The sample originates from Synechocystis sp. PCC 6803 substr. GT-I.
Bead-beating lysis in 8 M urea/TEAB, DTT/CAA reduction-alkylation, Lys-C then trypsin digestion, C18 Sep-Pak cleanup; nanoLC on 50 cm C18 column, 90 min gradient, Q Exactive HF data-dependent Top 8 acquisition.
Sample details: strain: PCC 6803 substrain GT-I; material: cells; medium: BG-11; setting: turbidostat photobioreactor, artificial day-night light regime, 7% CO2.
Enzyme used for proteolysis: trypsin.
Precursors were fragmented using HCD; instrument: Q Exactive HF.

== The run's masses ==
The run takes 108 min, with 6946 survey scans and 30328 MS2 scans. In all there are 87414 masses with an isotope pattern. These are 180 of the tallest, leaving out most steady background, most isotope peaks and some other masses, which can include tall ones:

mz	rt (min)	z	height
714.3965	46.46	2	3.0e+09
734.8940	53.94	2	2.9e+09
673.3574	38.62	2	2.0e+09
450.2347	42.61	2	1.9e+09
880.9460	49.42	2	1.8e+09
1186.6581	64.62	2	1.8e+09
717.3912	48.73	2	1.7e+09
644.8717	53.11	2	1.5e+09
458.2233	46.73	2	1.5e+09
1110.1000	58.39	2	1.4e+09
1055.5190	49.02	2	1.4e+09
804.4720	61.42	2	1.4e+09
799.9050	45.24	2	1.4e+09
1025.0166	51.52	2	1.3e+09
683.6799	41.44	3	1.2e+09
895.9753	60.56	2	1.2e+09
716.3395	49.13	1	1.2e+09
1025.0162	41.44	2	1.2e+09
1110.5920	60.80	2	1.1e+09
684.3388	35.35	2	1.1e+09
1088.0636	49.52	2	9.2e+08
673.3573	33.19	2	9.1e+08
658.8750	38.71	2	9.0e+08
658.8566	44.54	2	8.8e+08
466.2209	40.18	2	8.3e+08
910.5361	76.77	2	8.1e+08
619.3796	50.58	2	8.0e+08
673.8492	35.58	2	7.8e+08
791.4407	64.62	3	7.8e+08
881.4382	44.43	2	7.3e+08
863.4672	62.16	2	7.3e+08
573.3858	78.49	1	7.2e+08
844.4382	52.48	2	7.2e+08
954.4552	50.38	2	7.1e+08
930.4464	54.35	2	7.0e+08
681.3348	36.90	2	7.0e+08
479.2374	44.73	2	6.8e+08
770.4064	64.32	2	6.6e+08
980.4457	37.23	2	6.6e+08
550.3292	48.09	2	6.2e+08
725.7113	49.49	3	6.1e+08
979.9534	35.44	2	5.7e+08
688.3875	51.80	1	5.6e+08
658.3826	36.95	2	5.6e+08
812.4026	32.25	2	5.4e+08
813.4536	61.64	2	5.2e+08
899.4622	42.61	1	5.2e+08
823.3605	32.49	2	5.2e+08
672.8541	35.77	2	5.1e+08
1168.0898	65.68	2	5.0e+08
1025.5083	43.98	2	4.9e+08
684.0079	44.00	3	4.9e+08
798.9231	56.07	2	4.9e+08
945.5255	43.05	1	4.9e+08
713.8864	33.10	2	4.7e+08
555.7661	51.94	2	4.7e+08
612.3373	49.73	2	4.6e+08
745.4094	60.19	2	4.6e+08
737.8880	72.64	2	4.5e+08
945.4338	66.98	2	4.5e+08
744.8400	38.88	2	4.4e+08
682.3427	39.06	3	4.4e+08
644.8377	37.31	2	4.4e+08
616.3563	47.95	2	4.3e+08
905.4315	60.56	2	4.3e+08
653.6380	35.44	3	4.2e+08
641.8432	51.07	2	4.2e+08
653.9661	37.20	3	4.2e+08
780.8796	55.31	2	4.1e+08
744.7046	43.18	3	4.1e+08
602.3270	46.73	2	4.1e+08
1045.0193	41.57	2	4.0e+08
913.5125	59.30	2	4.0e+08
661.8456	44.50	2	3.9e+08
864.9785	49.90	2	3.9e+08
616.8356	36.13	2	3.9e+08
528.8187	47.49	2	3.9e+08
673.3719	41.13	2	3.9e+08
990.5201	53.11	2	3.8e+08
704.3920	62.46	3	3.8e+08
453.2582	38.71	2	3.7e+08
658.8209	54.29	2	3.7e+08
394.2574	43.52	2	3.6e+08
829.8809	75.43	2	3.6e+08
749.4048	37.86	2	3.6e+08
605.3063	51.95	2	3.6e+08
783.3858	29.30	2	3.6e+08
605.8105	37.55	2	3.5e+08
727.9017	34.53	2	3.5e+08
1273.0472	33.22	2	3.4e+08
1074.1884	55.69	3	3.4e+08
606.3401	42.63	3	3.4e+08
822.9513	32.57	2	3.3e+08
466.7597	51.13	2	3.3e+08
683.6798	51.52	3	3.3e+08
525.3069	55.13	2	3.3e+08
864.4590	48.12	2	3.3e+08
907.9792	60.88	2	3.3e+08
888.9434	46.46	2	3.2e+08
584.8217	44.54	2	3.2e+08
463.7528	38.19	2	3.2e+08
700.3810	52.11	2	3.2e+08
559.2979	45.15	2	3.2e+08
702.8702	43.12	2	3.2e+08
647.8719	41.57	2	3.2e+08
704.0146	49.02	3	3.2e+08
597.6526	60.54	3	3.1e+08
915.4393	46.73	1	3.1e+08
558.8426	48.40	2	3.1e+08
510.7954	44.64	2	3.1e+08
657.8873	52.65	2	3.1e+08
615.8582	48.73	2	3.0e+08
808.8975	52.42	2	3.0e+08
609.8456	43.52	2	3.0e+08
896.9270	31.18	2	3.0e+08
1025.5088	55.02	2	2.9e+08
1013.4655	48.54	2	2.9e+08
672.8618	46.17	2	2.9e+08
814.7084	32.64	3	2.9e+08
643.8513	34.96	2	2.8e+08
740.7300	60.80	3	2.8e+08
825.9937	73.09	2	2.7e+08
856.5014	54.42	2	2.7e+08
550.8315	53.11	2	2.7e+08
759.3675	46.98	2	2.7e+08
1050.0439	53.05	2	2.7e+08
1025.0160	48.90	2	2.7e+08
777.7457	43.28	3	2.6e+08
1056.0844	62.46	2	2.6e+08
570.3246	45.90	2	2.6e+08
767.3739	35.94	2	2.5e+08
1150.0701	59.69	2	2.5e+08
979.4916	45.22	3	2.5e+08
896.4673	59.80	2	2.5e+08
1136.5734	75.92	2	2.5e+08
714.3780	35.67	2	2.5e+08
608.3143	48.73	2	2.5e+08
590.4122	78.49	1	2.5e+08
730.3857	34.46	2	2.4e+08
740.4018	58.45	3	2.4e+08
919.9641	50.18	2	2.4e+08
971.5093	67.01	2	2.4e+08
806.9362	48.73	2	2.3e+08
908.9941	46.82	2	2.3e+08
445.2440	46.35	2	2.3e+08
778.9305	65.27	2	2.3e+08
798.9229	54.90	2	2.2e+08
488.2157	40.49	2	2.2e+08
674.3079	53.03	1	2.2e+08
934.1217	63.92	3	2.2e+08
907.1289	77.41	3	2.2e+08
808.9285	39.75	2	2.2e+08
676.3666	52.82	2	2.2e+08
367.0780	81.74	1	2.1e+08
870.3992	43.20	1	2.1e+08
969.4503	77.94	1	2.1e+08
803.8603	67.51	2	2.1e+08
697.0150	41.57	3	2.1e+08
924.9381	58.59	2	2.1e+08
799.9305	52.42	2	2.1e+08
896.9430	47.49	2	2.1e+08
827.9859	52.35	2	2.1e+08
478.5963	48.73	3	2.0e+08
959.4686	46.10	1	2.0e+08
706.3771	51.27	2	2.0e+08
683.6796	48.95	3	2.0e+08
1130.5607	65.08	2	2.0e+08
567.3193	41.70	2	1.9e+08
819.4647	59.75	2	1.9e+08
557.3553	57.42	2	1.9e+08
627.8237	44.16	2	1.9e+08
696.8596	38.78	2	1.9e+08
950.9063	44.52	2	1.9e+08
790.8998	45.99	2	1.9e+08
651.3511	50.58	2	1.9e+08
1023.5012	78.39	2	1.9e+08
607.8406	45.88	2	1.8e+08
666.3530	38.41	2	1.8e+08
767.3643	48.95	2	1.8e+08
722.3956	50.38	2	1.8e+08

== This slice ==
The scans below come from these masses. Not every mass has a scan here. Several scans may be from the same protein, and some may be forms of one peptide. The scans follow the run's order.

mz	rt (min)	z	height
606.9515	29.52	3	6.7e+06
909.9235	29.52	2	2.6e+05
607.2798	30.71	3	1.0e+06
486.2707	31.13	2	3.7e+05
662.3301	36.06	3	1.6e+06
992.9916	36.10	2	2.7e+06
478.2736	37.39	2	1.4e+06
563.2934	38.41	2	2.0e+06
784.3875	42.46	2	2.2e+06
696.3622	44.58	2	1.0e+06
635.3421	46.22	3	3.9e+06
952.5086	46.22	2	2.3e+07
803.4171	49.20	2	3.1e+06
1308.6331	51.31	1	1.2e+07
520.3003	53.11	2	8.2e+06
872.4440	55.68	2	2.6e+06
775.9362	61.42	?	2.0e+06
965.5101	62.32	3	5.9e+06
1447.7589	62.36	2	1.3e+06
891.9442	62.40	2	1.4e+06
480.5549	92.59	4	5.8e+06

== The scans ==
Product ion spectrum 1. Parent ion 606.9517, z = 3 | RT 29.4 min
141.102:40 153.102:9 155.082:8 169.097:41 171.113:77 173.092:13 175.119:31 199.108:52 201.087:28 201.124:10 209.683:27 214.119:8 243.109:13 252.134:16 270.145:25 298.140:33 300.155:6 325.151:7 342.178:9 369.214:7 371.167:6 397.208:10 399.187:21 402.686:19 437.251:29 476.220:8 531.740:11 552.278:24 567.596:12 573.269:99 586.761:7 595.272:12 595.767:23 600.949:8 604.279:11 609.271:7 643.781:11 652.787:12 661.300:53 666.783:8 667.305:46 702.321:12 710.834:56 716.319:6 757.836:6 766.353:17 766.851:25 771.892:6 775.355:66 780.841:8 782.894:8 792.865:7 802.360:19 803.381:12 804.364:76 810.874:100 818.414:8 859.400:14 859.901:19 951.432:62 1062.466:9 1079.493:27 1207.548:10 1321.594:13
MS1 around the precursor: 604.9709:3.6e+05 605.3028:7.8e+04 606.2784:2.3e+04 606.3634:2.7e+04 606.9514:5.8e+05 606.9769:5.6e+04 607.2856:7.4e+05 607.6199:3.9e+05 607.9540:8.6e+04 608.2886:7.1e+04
Match: TPAEVNQQFHDDYVR
Confidence in the match: 0.99
Could also be: none found
Protein: phosphoglycerate mutase (2,3-diphosphoglycerate-dependent) (sll0395, Q55734)
Labelled peaks:
m/z 141.10: PA-CO internal
m/z 169.10: PA internal
m/z 171.11: a2
m/z 173.09: AE-CO internal
m/z 175.12: y1
m/z 199.11: b2
m/z 201.09: AE internal
m/z 214.12: VN internal
m/z 243.11: NQ internal
m/z 252.13: b3-H2O
m/z 270.15: b3
m/z 298.14: PAE internal
m/z 300.16: AEV internal
m/z 325.15: y5-H2O^2
m/z 342.18: VNQ internal
m/z 371.17: NQQ internal
m/z 397.21: PAEV internal
m/z 399.19: b4
m/z 402.69: y6^2
m/z 437.25: y3
m/z 476.22: y7^2
m/z 531.74: y8-NH3^2
m/z 552.28: y4
m/z 573.27: y14^3
m/z 595.27: b6-NH3
m/z 595.77: y9-NH3^2
m/z 600.95: precursor-H2O^3
m/z 604.28: y9^2
m/z 652.79: y10-NH3^2
m/z 661.30: y10^2
m/z 667.31: y5
m/z 702.32: y11-NH3^2
m/z 710.83: y11^2
m/z 766.35: y12-H2O^2
m/z 766.85: y12-H2O^2 13C
m/z 775.36: y12^2
m/z 802.36: y13-NH3^2
m/z 804.36: y6
m/z 810.87: y13^2
m/z 859.40: y14^2
m/z 859.90: y14^2 13C
m/z 951.43: y7
m/z 1062.47: y8-NH3
m/z 1079.49: y8
m/z 1207.55: y9
m/z 1321.59: y10

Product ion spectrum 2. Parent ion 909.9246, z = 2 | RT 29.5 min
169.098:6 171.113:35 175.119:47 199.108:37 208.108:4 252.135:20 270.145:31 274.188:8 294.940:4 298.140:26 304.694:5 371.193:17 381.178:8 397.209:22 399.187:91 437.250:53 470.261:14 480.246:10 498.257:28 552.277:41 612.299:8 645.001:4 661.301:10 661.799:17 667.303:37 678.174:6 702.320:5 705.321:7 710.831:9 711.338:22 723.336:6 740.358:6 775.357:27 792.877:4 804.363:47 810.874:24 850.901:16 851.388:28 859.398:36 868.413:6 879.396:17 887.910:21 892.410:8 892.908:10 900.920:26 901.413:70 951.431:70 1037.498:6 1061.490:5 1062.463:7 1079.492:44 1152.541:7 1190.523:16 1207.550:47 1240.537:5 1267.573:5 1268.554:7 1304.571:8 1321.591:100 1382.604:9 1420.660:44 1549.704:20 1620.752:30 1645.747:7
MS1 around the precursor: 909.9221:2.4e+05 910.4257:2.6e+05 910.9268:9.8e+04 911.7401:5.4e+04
The same neutral mass as scan 1, in a different charge state and at about the same time. Shared peaks include that scan's y8, y9, y10, y10^2, y11^2, y12^2, y13^2 and y14^2.
Match: TPAEVNQQFHDDYVR
Confidence in the match: 0.99
Could also be: none found
Protein: phosphoglycerate mutase (2,3-diphosphoglycerate-dependent) (sll0395, Q55734)
Labelled peaks:
m/z 169.10: PA internal
m/z 171.11: a2
m/z 175.12: y1
m/z 199.11: b2
m/z 252.14: b3-H2O
m/z 270.15: b3
m/z 274.19: y2
m/z 298.14: PAE internal
m/z 371.19: a4
m/z 381.18: b4-H2O
m/z 397.21: PAEV internal
m/z 399.19: b4
m/z 437.25: y3
m/z 470.26: a5
m/z 480.25: b5-H2O
m/z 498.26: b5
m/z 552.28: y4
m/z 612.30: b6
m/z 661.30: y10^2
m/z 667.30: y5
m/z 702.32: y11-NH3^2
m/z 710.83: y11^2
m/z 723.34: b7-NH3
m/z 740.36: b7
m/z 775.36: y12^2
m/z 804.36: y6
m/z 810.87: y13^2
m/z 851.39: b8-NH3
m/z 859.40: y14^2
m/z 868.41: b8
m/z 900.92: precursor-H2O^2
m/z 901.41: precursor-NH3^2
m/z 951.43: y7
m/z 1061.49: y8-H2O
m/z 1062.46: y8-NH3
m/z 1079.49: y8
m/z 1152.54: b10
m/z 1190.52: y9-NH3
m/z 1207.55: y9
m/z 1267.57: b11
m/z 1304.57: y10-NH3
m/z 1321.59: y10
m/z 1382.60: b12
m/z 1420.66: y11
m/z 1549.70: y12
m/z 1620.75: y13

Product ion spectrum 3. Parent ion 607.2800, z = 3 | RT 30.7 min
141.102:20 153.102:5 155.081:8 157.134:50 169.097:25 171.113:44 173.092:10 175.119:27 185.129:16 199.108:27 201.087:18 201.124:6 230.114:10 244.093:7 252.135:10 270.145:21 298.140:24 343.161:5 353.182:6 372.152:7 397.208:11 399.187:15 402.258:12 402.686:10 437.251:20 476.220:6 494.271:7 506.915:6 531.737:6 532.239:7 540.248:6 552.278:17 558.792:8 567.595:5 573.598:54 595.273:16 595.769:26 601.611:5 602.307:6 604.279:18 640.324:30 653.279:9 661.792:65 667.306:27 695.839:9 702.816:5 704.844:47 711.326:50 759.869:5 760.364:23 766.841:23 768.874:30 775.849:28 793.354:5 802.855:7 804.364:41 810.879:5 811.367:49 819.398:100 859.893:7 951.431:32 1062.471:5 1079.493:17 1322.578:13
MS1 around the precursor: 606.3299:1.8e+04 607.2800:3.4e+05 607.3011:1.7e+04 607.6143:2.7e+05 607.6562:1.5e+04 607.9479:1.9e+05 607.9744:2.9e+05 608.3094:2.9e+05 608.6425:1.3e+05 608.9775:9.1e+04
Compared with scan 2, the neutral mass is about 0.98 Da heavier. Recurring here: scan 2's b4, y1, y3, y4, y5, y6, y7 and y8. Shifted by that mass, divided by the ion's charge: scan 2's y10 to 1322.58, y10^2 to 661.79, y11^2 to 711.33, y12^2 to 775.85, y13^2 to 811.37.
Match: TPAEVN(+0.98)QQFHDDYVR
Confidence in the match: 0.98
Could also be: none found
Protein: phosphoglycerate mutase (2,3-diphosphoglycerate-dependent) (sll0395, Q55734)
Labelled peaks:
m/z 141.10: PA-CO internal
m/z 169.10: PA internal
m/z 171.11: a2
m/z 173.09: AE-CO internal
m/z 175.12: y1
m/z 199.11: b2
m/z 201.09: AE internal
m/z 244.09: N(+0.98)Q internal
m/z 252.14: b3-H2O
m/z 270.15: b3
m/z 298.14: PAE internal
m/z 343.16: VN(+0.98)Q internal
m/z 372.15: N(+0.98)QQ internal
m/z 397.21: PAEV internal
m/z 399.19: b4
m/z 402.69: y6^2
m/z 437.25: y3
m/z 476.22: y7^2
m/z 531.74: y8-NH3^2
m/z 532.24: y8-NH3^2 13C
m/z 540.25: y8^2
m/z 552.28: y4
m/z 573.60: y14^3
m/z 595.27: b6-H2O
m/z 595.77: y9-NH3^2
m/z 601.61: precursor-NH3^3
m/z 604.28: y9^2
m/z 653.28: y10-NH3^2
m/z 661.79: y10^2
m/z 667.31: y5
m/z 702.82: y11-NH3^2
m/z 711.33: y11^2
m/z 766.84: y12-H2O^2
m/z 775.85: y12^2
m/z 802.86: y13-NH3^2
m/z 804.36: y6
m/z 811.37: y13^2
m/z 859.89: y14^2
m/z 951.43: y7
m/z 1062.47: y8-NH3
m/z 1079.49: y8
m/z 1322.58: y10

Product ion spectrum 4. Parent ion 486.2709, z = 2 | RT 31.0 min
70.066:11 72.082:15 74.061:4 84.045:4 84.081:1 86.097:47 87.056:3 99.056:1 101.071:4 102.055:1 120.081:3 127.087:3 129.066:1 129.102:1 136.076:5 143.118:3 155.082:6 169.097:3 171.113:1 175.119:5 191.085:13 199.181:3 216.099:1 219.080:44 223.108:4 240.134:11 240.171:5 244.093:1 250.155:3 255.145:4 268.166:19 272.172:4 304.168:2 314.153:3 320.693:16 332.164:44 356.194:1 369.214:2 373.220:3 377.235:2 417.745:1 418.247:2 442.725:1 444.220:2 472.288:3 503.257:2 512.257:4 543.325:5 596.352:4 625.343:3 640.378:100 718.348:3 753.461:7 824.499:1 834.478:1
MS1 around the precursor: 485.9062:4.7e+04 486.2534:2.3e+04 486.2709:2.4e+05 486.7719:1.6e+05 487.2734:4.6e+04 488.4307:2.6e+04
Match: M(+15.99)ALPAVTPR
Confidence in the match: 0.99
Could also be: none found
Protein: Sll1049 protein (sll1049, P72653)
Labelled peaks:
m/z 70.07: imm. P
m/z 72.08: imm. V
m/z 74.06: imm. T
m/z 86.10: imm. L/I
m/z 143.12: AV-CO internal
m/z 155.08: b2-CH4SO
m/z 169.10: PA internal
m/z 171.11: AV internal
m/z 175.12: y1
m/z 191.09: a2
m/z 219.08: b2
m/z 255.15: y2-NH3
m/z 268.17: b3-CH4SO
m/z 272.17: y2
m/z 304.17: a3
m/z 314.15: b3-H2O
m/z 320.69: y6^2
m/z 332.16: b3
m/z 356.19: y3-NH3
m/z 369.21: PAVT internal
m/z 373.22: y3
m/z 377.24: y7^2
m/z 472.29: y4
m/z 543.33: y5
m/z 640.38: y6
m/z 753.46: y7
m/z 824.50: y8

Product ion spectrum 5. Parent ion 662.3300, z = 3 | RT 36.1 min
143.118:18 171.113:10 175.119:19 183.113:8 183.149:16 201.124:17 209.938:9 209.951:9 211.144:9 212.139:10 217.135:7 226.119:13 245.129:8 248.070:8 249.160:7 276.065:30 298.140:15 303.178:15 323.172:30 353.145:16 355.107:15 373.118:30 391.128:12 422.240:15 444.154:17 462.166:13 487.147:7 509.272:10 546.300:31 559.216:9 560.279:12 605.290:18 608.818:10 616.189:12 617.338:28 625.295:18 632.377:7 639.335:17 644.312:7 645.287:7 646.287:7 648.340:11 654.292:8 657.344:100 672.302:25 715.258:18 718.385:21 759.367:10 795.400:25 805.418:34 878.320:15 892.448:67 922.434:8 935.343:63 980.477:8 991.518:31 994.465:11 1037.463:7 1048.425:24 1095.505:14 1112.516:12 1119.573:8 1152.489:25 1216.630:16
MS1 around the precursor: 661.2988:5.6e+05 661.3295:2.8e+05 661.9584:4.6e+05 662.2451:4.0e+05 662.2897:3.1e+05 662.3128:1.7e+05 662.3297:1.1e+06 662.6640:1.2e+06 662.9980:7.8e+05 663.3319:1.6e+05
Match: ETC(+57.02)APLPPQVSSTAGNTVR
Confidence in the match: 0.99
Could also be: none found
Protein: Sll0172 protein (sll0172, Q55558)
Labelled peaks:
m/z 175.12: y1
m/z 183.11: TV-H2O internal
m/z 183.15: PL-CO internal
m/z 201.12: TV internal
m/z 211.14: PL internal
m/z 226.12: PQ internal
m/z 323.17: PPQ internal
m/z 373.12: b3-H2O
m/z 391.13: b3
m/z 422.24: PPQV internal
m/z 444.15: b4-H2O
m/z 462.17: b4
m/z 509.27: PPQVS internal
m/z 546.30: y5
m/z 559.22: b5
m/z 608.82: y12^2
m/z 617.34: y6
m/z 632.38: PLPPQV internal
m/z 644.31: a6
m/z 648.34: y13-H2O^2
m/z 654.29: b6-H2O
m/z 657.34: y13^2
m/z 672.30: b6
m/z 718.39: y7
m/z 805.42: y8
m/z 892.45: y9
m/z 991.52: y10
m/z 994.47: b9
m/z 1119.57: y11
m/z 1216.63: y12

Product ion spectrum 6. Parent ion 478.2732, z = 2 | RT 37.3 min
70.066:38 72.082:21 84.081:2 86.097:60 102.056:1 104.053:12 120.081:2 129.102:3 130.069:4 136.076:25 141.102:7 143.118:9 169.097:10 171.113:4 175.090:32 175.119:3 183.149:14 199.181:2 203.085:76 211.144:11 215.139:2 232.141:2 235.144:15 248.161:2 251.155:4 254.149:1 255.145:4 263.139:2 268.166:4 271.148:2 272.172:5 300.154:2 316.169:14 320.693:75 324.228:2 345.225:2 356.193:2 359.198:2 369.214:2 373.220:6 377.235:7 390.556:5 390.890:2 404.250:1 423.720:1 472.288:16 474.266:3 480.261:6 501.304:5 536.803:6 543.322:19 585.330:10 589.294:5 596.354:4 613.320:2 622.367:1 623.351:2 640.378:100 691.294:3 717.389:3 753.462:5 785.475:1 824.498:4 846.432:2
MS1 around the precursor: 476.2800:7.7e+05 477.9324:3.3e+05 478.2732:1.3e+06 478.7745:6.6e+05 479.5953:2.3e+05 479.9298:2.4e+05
Against scan 4, this peptide measures about 16.00 Da lighter. The peaks in common include that scan's y3, y4, y5, y6, y6^2, y7, y7^2 and y8. Shifted by that mass: scan 4's b2 to 203.09, b3 to 316.17.
Match: MALPAVTPR
Confidence in the match: 0.99
Could also be: none found
Protein: Sll1049 protein (sll1049, P72653)
Labelled peaks:
m/z 70.07: imm. P
m/z 72.08: imm. V
m/z 86.10: imm. L/I
m/z 104.05: imm. M
m/z 141.10: PA-CO internal
m/z 143.12: AV-CO internal
m/z 169.10: PA internal
m/z 171.11: AV internal
m/z 175.09: a2
m/z 175.12: y1
m/z 183.15: LP-CO internal
m/z 203.09: b2
m/z 211.14: LP internal
m/z 255.15: y2-NH3
m/z 268.17: PAV internal
m/z 272.17: y2
m/z 316.17: b3
m/z 320.69: y6^2
m/z 356.19: y3-NH3
m/z 369.21: PAVT internal
m/z 373.22: y3
m/z 377.24: y7^2
m/z 472.29: y4
m/z 543.32: y5
m/z 622.37: y6-H2O
m/z 623.35: y6-NH3
m/z 640.38: y6
m/z 753.46: y7
m/z 824.50: y8
Probable co-eluting peptide: VYPLLEKDELGR (3+), giving y2 232.14, b2 263.14, y3 345.23, y4 474.27, y5 589.29, y6 717.39, y7 846.43

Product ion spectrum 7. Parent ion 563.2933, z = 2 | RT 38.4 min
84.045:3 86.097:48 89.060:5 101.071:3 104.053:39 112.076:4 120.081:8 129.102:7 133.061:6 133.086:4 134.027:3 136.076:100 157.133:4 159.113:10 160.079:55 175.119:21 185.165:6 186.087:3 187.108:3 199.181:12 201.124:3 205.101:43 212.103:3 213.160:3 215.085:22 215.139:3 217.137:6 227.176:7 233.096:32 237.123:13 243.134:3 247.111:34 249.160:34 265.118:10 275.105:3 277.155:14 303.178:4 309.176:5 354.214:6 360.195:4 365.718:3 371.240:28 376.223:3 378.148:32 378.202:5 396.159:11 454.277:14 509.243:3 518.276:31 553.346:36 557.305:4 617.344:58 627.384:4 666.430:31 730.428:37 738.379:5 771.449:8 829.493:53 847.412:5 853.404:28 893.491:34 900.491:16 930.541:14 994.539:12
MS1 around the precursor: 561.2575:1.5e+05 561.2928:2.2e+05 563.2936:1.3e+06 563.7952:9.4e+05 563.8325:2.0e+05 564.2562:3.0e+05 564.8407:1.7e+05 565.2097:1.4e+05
Match: MTYLVM(+15.99)PVR
Confidence in the match: 0.99
Could also be: none found
Protein: Beta sliding clamp (dnaN, P72856)
Labelled peaks:
m/z 86.10: imm. L/I
m/z 104.05: imm. M
m/z 136.08: imm. Y
m/z 175.12: y1
m/z 185.17: LV-CO internal
m/z 205.10: a2
m/z 213.16: LV internal
m/z 215.09: b2-H2O
m/z 233.10: b2
m/z 237.12: TY-CO internal
m/z 247.11: VM(+15.99) internal
m/z 249.16: YL-CO internal
m/z 265.12: TY internal
m/z 277.16: YL internal
m/z 309.18: y5^2
m/z 354.21: y3-NH3
m/z 360.20: LVM(+15.99) internal
m/z 365.72: y6^2
m/z 371.24: y3
m/z 376.22: YLV internal
m/z 378.15: b3-H2O
m/z 378.20: TYL internal
m/z 396.16: b3
m/z 454.28: y4-CH4SO
m/z 509.24: b4
m/z 518.28: y4
m/z 553.35: y5-CH4SO
m/z 617.34: y5
m/z 666.43: y6-CH4SO
m/z 730.43: y6
m/z 829.49: y7-CH4SO
m/z 893.49: y7
m/z 930.54: y8-CH4SO
m/z 994.54: y8

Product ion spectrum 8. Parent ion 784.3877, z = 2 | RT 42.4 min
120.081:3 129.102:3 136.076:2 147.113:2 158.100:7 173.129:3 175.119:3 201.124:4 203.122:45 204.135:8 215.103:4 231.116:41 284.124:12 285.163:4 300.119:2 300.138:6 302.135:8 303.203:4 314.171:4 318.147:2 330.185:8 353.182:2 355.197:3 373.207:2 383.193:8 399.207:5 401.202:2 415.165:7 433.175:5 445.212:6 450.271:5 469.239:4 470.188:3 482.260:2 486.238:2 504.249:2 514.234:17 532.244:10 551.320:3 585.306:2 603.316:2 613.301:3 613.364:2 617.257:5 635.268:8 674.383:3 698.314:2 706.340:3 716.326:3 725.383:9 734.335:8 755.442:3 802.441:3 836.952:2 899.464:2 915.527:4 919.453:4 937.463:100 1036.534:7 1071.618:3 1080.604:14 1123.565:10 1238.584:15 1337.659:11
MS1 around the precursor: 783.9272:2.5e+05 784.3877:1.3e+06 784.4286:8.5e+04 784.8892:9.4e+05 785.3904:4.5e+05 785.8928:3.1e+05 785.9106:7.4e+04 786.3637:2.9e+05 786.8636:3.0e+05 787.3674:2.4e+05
Match: MVVDSVPDSSTFVGK
Confidence in the match: 0.99
Could also be: none found
Protein: Sll1049 protein (sll1049, P72653)
Labelled peaks:
m/z 120.08: imm. F
m/z 129.10: y1-H2O
m/z 147.11: y1
m/z 203.12: a2
m/z 204.14: y2
m/z 215.10: VD internal
m/z 231.12: b2
m/z 284.12: VDS-H2O internal
m/z 300.12: PDS internal
m/z 302.14: VDS internal
m/z 303.20: y3
m/z 314.17: VVD internal
m/z 330.19: b3
m/z 401.20: VVDS internal
m/z 445.21: b4
m/z 450.27: y4
m/z 469.24: y9^2
m/z 504.25: a5
m/z 514.23: b5-H2O
m/z 532.24: b5
m/z 551.32: y5
m/z 613.30: b6-H2O
m/z 635.27: PDSSTF internal
m/z 725.38: y7
m/z 919.45: y9-H2O
m/z 937.46: y9
m/z 1036.53: y10
m/z 1123.57: y11
m/z 1238.58: y12
m/z 1337.66: y13

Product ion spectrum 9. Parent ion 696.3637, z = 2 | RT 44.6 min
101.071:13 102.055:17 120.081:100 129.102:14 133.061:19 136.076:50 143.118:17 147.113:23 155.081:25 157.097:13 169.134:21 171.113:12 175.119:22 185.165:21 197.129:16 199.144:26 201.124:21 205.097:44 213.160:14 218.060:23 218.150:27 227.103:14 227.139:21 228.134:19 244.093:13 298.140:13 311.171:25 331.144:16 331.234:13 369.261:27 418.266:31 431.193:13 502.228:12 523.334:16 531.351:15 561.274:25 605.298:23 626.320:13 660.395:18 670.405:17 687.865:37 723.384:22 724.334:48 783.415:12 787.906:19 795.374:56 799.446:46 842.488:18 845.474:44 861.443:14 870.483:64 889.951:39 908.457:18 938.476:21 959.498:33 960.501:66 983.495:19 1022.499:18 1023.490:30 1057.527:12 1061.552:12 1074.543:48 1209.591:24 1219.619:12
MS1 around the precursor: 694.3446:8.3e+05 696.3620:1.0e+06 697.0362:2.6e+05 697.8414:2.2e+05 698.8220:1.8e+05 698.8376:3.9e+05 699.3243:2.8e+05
Match: FGLNDGQELSLAK
Confidence in the match: 0.99
Could also be: none found
Protein: RNA polymerase sigma factor (rpoD, Q55525)
Labelled peaks:
m/z 101.07: imm. Q
m/z 102.06: imm. E
m/z 120.08: imm. F
m/z 129.10: y1-H2O
m/z 147.11: y1
m/z 201.12: y2-NH3
m/z 205.10: b2
m/z 218.15: y2
m/z 331.23: y3
m/z 418.27: y4
m/z 531.35: y5
m/z 660.40: y6
m/z 845.47: y8
m/z 960.50: y9
m/z 1074.54: y10

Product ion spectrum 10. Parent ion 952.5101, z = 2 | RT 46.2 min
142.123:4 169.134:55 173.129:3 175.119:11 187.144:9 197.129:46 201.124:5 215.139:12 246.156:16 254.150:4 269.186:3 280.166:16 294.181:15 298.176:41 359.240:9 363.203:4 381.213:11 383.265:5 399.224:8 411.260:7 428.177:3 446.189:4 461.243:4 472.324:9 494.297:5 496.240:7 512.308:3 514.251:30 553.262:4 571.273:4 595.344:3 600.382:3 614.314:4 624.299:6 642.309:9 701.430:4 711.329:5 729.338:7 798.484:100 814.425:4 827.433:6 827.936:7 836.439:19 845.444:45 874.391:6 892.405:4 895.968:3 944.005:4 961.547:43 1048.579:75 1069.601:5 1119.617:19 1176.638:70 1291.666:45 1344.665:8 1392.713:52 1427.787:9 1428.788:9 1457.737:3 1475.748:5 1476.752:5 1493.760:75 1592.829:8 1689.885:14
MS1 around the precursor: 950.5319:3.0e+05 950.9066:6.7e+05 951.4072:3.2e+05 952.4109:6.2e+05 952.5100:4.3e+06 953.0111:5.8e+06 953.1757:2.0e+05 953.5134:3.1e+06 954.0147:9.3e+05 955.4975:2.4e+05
Match: LTPVTTDGASYPTQLIAR
Confidence in the match: 0.99
Could also be: none found
Protein: Sll0172 protein (sll0172, Q55558)
Labelled peaks:
m/z 173.13: VT-CO internal
m/z 175.12: y1
m/z 187.14: a2
m/z 197.13: b2-H2O
m/z 201.12: VT internal
m/z 215.14: b2
m/z 246.16: y2
m/z 280.17: TPV-H2O internal
m/z 294.18: b3-H2O
m/z 298.18: TPV internal
m/z 359.24: y3
m/z 383.27: a4
m/z 399.22: TPVT internal
m/z 411.26: b4
m/z 472.32: y4
m/z 494.30: b5-H2O
m/z 512.31: b5
m/z 514.25: PVTTD internal
m/z 571.27: PVTTDG internal
m/z 595.34: b6-H2O
m/z 600.38: y5
m/z 701.43: y6
m/z 798.48: y7
m/z 836.44: y16-H2O^2
m/z 845.44: y16^2
m/z 895.97: y17^2
m/z 944.01: precursor-NH3^2
m/z 961.55: y8
m/z 1048.58: y9
m/z 1119.62: y10
m/z 1176.64: y11
m/z 1291.67: y12
m/z 1392.71: y13
m/z 1475.75: y14-H2O
m/z 1476.75: y14-H2O 13C
m/z 1493.76: y14
m/z 1592.83: y15
m/z 1689.89: y16

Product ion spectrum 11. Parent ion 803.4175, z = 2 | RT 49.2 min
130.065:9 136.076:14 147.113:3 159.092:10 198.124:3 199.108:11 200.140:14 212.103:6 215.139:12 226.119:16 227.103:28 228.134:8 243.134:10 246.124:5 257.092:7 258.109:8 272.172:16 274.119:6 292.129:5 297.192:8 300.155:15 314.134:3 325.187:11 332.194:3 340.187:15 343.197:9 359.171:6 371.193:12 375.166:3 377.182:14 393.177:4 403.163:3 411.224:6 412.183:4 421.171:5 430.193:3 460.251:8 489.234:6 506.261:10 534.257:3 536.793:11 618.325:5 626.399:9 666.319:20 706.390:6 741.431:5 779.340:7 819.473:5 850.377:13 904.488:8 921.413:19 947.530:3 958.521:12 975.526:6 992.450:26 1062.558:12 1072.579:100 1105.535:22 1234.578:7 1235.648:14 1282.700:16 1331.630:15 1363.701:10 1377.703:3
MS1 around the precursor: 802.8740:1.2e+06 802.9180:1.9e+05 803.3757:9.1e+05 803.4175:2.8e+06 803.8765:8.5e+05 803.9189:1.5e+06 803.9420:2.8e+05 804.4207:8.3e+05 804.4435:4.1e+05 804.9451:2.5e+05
Match: LEGAYPAYDQLIPR
Confidence in the match: 0.99
Could also be: none found
Protein: Beta sliding clamp (dnaN, P72856)
Labelled peaks:
m/z 136.08: imm. Y
m/z 215.14: a2
m/z 243.13: b2
m/z 258.11: EGA internal
m/z 272.17: y2
m/z 292.13: GAY internal
m/z 300.16: b3
m/z 343.20: a4
m/z 371.19: b4
m/z 421.17: EGAY internal
m/z 506.26: a5
m/z 534.26: b5
m/z 536.79: y9^2
m/z 618.33: y10^2
m/z 626.40: y5
m/z 741.43: y6
m/z 904.49: y7
m/z 975.53: y8
m/z 1072.58: y9
m/z 1235.65: y10
m/z 1363.70: y12

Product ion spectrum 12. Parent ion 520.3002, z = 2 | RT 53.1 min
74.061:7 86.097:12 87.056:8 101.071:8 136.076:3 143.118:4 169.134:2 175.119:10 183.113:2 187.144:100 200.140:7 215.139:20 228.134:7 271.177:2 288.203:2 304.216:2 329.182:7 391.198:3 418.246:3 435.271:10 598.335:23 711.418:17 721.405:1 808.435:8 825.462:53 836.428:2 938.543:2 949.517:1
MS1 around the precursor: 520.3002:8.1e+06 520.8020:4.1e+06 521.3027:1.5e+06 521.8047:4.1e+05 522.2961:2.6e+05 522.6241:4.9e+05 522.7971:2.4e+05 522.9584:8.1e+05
Match: TLNLYFLR
Confidence in the match: 0.99
Could also be: none found
Protein: phosphoglycerate mutase (2,3-diphosphoglycerate-dependent) (sll0395, Q55734)
Labelled peaks:
m/z 74.06: a1
m/z 86.10: imm. L/I
m/z 87.06: imm. N
m/z 136.08: imm. Y
m/z 175.12: y1
m/z 187.14: a2
m/z 200.14: LN-CO internal
m/z 215.14: b2
m/z 228.13: LN internal
m/z 271.18: y2-NH3
m/z 288.20: y2
m/z 329.18: b3
m/z 391.20: NLY internal
m/z 418.25: y3-NH3
m/z 435.27: y3
m/z 598.34: y4
m/z 711.42: y5
m/z 808.44: y6-NH3
m/z 825.46: y6
m/z 938.54: y7

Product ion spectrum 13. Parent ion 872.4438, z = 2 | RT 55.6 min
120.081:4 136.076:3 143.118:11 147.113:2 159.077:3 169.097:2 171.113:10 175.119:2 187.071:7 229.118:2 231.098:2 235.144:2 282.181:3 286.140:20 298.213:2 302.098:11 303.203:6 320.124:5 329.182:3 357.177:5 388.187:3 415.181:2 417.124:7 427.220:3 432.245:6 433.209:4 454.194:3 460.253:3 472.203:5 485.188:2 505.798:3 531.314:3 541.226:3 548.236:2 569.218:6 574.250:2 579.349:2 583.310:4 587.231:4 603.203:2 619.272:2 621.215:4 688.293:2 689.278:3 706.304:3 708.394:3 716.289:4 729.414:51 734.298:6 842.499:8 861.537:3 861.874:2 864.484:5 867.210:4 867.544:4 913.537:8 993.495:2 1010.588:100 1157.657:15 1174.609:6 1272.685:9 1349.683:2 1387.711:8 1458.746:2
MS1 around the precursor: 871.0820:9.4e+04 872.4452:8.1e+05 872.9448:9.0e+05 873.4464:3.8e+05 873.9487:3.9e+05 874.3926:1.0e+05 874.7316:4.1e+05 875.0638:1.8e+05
Match: GLDADDFPALPTVEGVK
Confidence in the match: 0.99
Could also be: none found
Protein: Beta sliding clamp (dnaN, P72856)
Labelled peaks:
m/z 120.08: imm. F
m/z 143.12: a2
m/z 147.11: y1
m/z 159.08: DA-CO internal
m/z 169.10: PA internal
m/z 171.11: b2
m/z 187.07: DA internal
m/z 229.12: LD internal
m/z 282.18: PAL internal
m/z 286.14: b3
m/z 302.10: DAD internal
m/z 303.20: y3
m/z 329.18: a4
m/z 357.18: b4
m/z 415.18: LDAD internal
m/z 417.12: DADD internal
m/z 427.22: PTVE internal
m/z 432.25: y4
m/z 454.19: b5-H2O
m/z 472.20: b5
m/z 505.80: y10^2
m/z 531.31: y5
m/z 569.22: b6-H2O
m/z 579.35: PALPTV internal
m/z 583.31: PTVEGV internal
m/z 587.23: b6
m/z 706.30: a7
m/z 716.29: b7-H2O
m/z 729.41: y7
m/z 734.30: b7
m/z 842.50: y8
m/z 913.54: y9
m/z 1010.59: y10
m/z 1157.66: y11
m/z 1272.69: y12
m/z 1387.71: y13
m/z 1458.75: y14

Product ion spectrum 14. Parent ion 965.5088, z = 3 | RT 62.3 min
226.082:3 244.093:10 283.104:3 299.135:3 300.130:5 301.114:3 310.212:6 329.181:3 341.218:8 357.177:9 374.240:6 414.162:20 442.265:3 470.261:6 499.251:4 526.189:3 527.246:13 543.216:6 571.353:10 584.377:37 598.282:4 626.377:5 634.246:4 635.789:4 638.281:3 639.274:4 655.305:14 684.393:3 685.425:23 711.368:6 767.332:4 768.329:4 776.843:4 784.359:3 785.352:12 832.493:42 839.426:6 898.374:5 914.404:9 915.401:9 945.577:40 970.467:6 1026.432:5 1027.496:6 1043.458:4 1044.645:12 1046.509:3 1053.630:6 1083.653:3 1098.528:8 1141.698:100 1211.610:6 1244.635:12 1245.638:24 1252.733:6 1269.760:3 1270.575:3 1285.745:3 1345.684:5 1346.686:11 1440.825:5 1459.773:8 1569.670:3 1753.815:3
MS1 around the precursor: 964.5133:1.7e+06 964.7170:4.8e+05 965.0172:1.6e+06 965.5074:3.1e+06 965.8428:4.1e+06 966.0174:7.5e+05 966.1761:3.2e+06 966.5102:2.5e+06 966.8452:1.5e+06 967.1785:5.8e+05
Match: ALPSNDIQMQLNEGNQPVIFTPLGGLK
Confidence in the match: 0.99
Could also be: none found
Protein: Beta sliding clamp (dnaN, P72856)
Labelled peaks:
m/z 283.10: NEG-H2O internal
m/z 299.14: PSN internal
m/z 300.13: GNQ internal
m/z 301.11: NEG internal
m/z 310.21: PVI internal
m/z 374.24: y4
m/z 414.16: PSND internal
m/z 527.25: PSNDI internal
m/z 571.35: y11^2
m/z 584.38: y6
m/z 598.28: b6
m/z 626.38: y12-H2O^2
m/z 655.31: PSNDIQ internal
m/z 685.43: y7
m/z 711.37: b7
m/z 832.49: y8
m/z 839.43: b8
m/z 945.58: y9
m/z 970.47: b9
m/z 1044.65: y10
m/z 1098.53: b10
m/z 1141.70: y11
m/z 1211.61: b11
m/z 1252.73: y12-NH3
m/z 1269.76: y12
m/z 1346.69: y25-H2O^2
m/z 1440.83: y14
m/z 1753.82: b16
Probable co-eluting peptide: GADLLLTPELALC(+57.02)GYPPK (2+), giving b3 244.09, y3 341.22, b4 357.18, b5 470.26, b7 684.39, y11 1244.64, y12 1345.68

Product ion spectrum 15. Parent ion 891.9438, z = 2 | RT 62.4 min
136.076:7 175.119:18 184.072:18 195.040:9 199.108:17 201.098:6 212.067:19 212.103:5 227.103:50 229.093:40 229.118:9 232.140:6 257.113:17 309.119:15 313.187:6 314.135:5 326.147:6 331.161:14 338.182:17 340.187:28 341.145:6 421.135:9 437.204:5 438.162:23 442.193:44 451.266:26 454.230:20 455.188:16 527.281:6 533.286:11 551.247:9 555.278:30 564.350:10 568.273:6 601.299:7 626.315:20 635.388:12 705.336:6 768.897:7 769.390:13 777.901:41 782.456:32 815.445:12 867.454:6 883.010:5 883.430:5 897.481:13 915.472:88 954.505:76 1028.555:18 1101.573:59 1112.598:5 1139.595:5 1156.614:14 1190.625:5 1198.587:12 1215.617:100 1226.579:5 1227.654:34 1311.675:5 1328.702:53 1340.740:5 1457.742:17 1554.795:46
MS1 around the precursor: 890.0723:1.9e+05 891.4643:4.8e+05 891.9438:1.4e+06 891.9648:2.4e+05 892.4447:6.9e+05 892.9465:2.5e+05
Match: NNPELNFGDFAILYR
Confidence in the match: 0.99
Could also be: none found
Protein: ATP-dependent DNA helicase (uvrD, P73465)
Labelled peaks:
m/z 136.08: imm. Y
m/z 175.12: y1
m/z 199.11: PE-CO internal
m/z 201.10: a2
m/z 212.07: b2-NH3
m/z 212.10: NP internal
m/z 227.10: PE internal
m/z 229.09: b2
m/z 309.12: b3-NH3
m/z 326.15: b3
m/z 338.18: y2
m/z 340.19: PEL internal
m/z 341.15: NPE internal
m/z 438.16: b4-NH3
m/z 451.27: y3
m/z 454.23: NPEL internal
m/z 455.19: b4
m/z 551.25: b5-NH3
m/z 564.35: y4
m/z 568.27: b5
m/z 601.30: PELNF internal
m/z 635.39: y5
m/z 768.90: y13-H2O^2
m/z 769.39: y13-NH3^2
m/z 777.90: y13^2
m/z 782.46: y6
m/z 883.43: precursor-NH3^2
m/z 897.48: y7
m/z 954.51: y8
m/z 1101.57: y9
m/z 1198.59: y10-NH3
m/z 1215.62: y10
m/z 1311.68: y11-NH3
m/z 1328.70: y11
m/z 1457.74: y12
m/z 1554.80: y13

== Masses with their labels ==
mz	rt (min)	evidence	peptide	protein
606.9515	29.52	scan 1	TPAEVNQQFHDDYVR	phosphoglycerate mutase (2,3-diphosphoglycerate-dependent) (Q55734)
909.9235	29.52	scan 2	TPAEVNQQFHDDYVR	phosphoglycerate mutase (2,3-diphosphoglycerate-dependent) (Q55734)
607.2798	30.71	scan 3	TPAEVN(+0.98)QQFHDDYVR	phosphoglycerate mutase (2,3-diphosphoglycerate-dependent) (Q55734)
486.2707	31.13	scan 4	M(+15.99)ALPAVTPR	Sll1049 protein (P72653)
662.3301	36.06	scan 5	ETC(+57.02)APLPPQVSSTAGNTVR	Sll0172 protein (Q55558)
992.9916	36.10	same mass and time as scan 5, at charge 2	ETC(+57.02)APLPPQVSSTAGNTVR	Sll0172 protein (Q55558)
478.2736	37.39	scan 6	MALPAVTPR	Sll1049 protein (P72653)
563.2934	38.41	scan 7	MTYLVM(+15.99)PVR	dnaN
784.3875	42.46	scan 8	MVVDSVPDSSTFVGK	Sll1049 protein (P72653)
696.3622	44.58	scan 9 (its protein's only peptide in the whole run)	FGLNDGQELSLAK	rpoD (rests on one peptide)
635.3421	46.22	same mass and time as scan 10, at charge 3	LTPVTTDGASYPTQLIAR	Sll0172 protein (Q55558)
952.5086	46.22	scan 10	LTPVTTDGASYPTQLIAR	Sll0172 protein (Q55558)
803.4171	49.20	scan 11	LEGAYPAYDQLIPR	dnaN
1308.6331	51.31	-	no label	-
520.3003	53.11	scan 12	TLNLYFLR	phosphoglycerate mutase (2,3-diphosphoglycerate-dependent) (Q55734)
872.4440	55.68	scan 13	GLDADDFPALPTVEGVK	dnaN
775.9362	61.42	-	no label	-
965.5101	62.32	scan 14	ALPSNDIQMQLNEGNQPVIFTPLGGLK	dnaN
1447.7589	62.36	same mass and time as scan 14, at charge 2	ALPSNDIQMQLNEGNQPVIFTPLGGLK	dnaN
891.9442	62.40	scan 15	NNPELNFGDFAILYR	uvrD
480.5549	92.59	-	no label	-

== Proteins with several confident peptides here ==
- Scans 1, 2, 3 and 12: 2 peptides of phosphoglycerate mutase (2,3-diphosphoglycerate-dependent) (sll0395, Q55734). These scans cover residues 2-9 and 93-107 of its 212 residues.
- Scans 4, 6 and 8: 2 peptides of Sll1049 protein (sll1049, P72653). These scans cover residues 3-17 and 284-292 of its 564 residues.
- Scans 5 and 10: 2 peptides of Sll0172 protein (sll0172, Q55558). These scans cover residues 21-39 and 69-86 of its 152 residues.
- Scans 7, 11, 13 and 14: 4 peptides of Beta sliding clamp (dnaN, P72856). These scans cover residues 117-133, 258-271 and 353-388 of its 391 residues.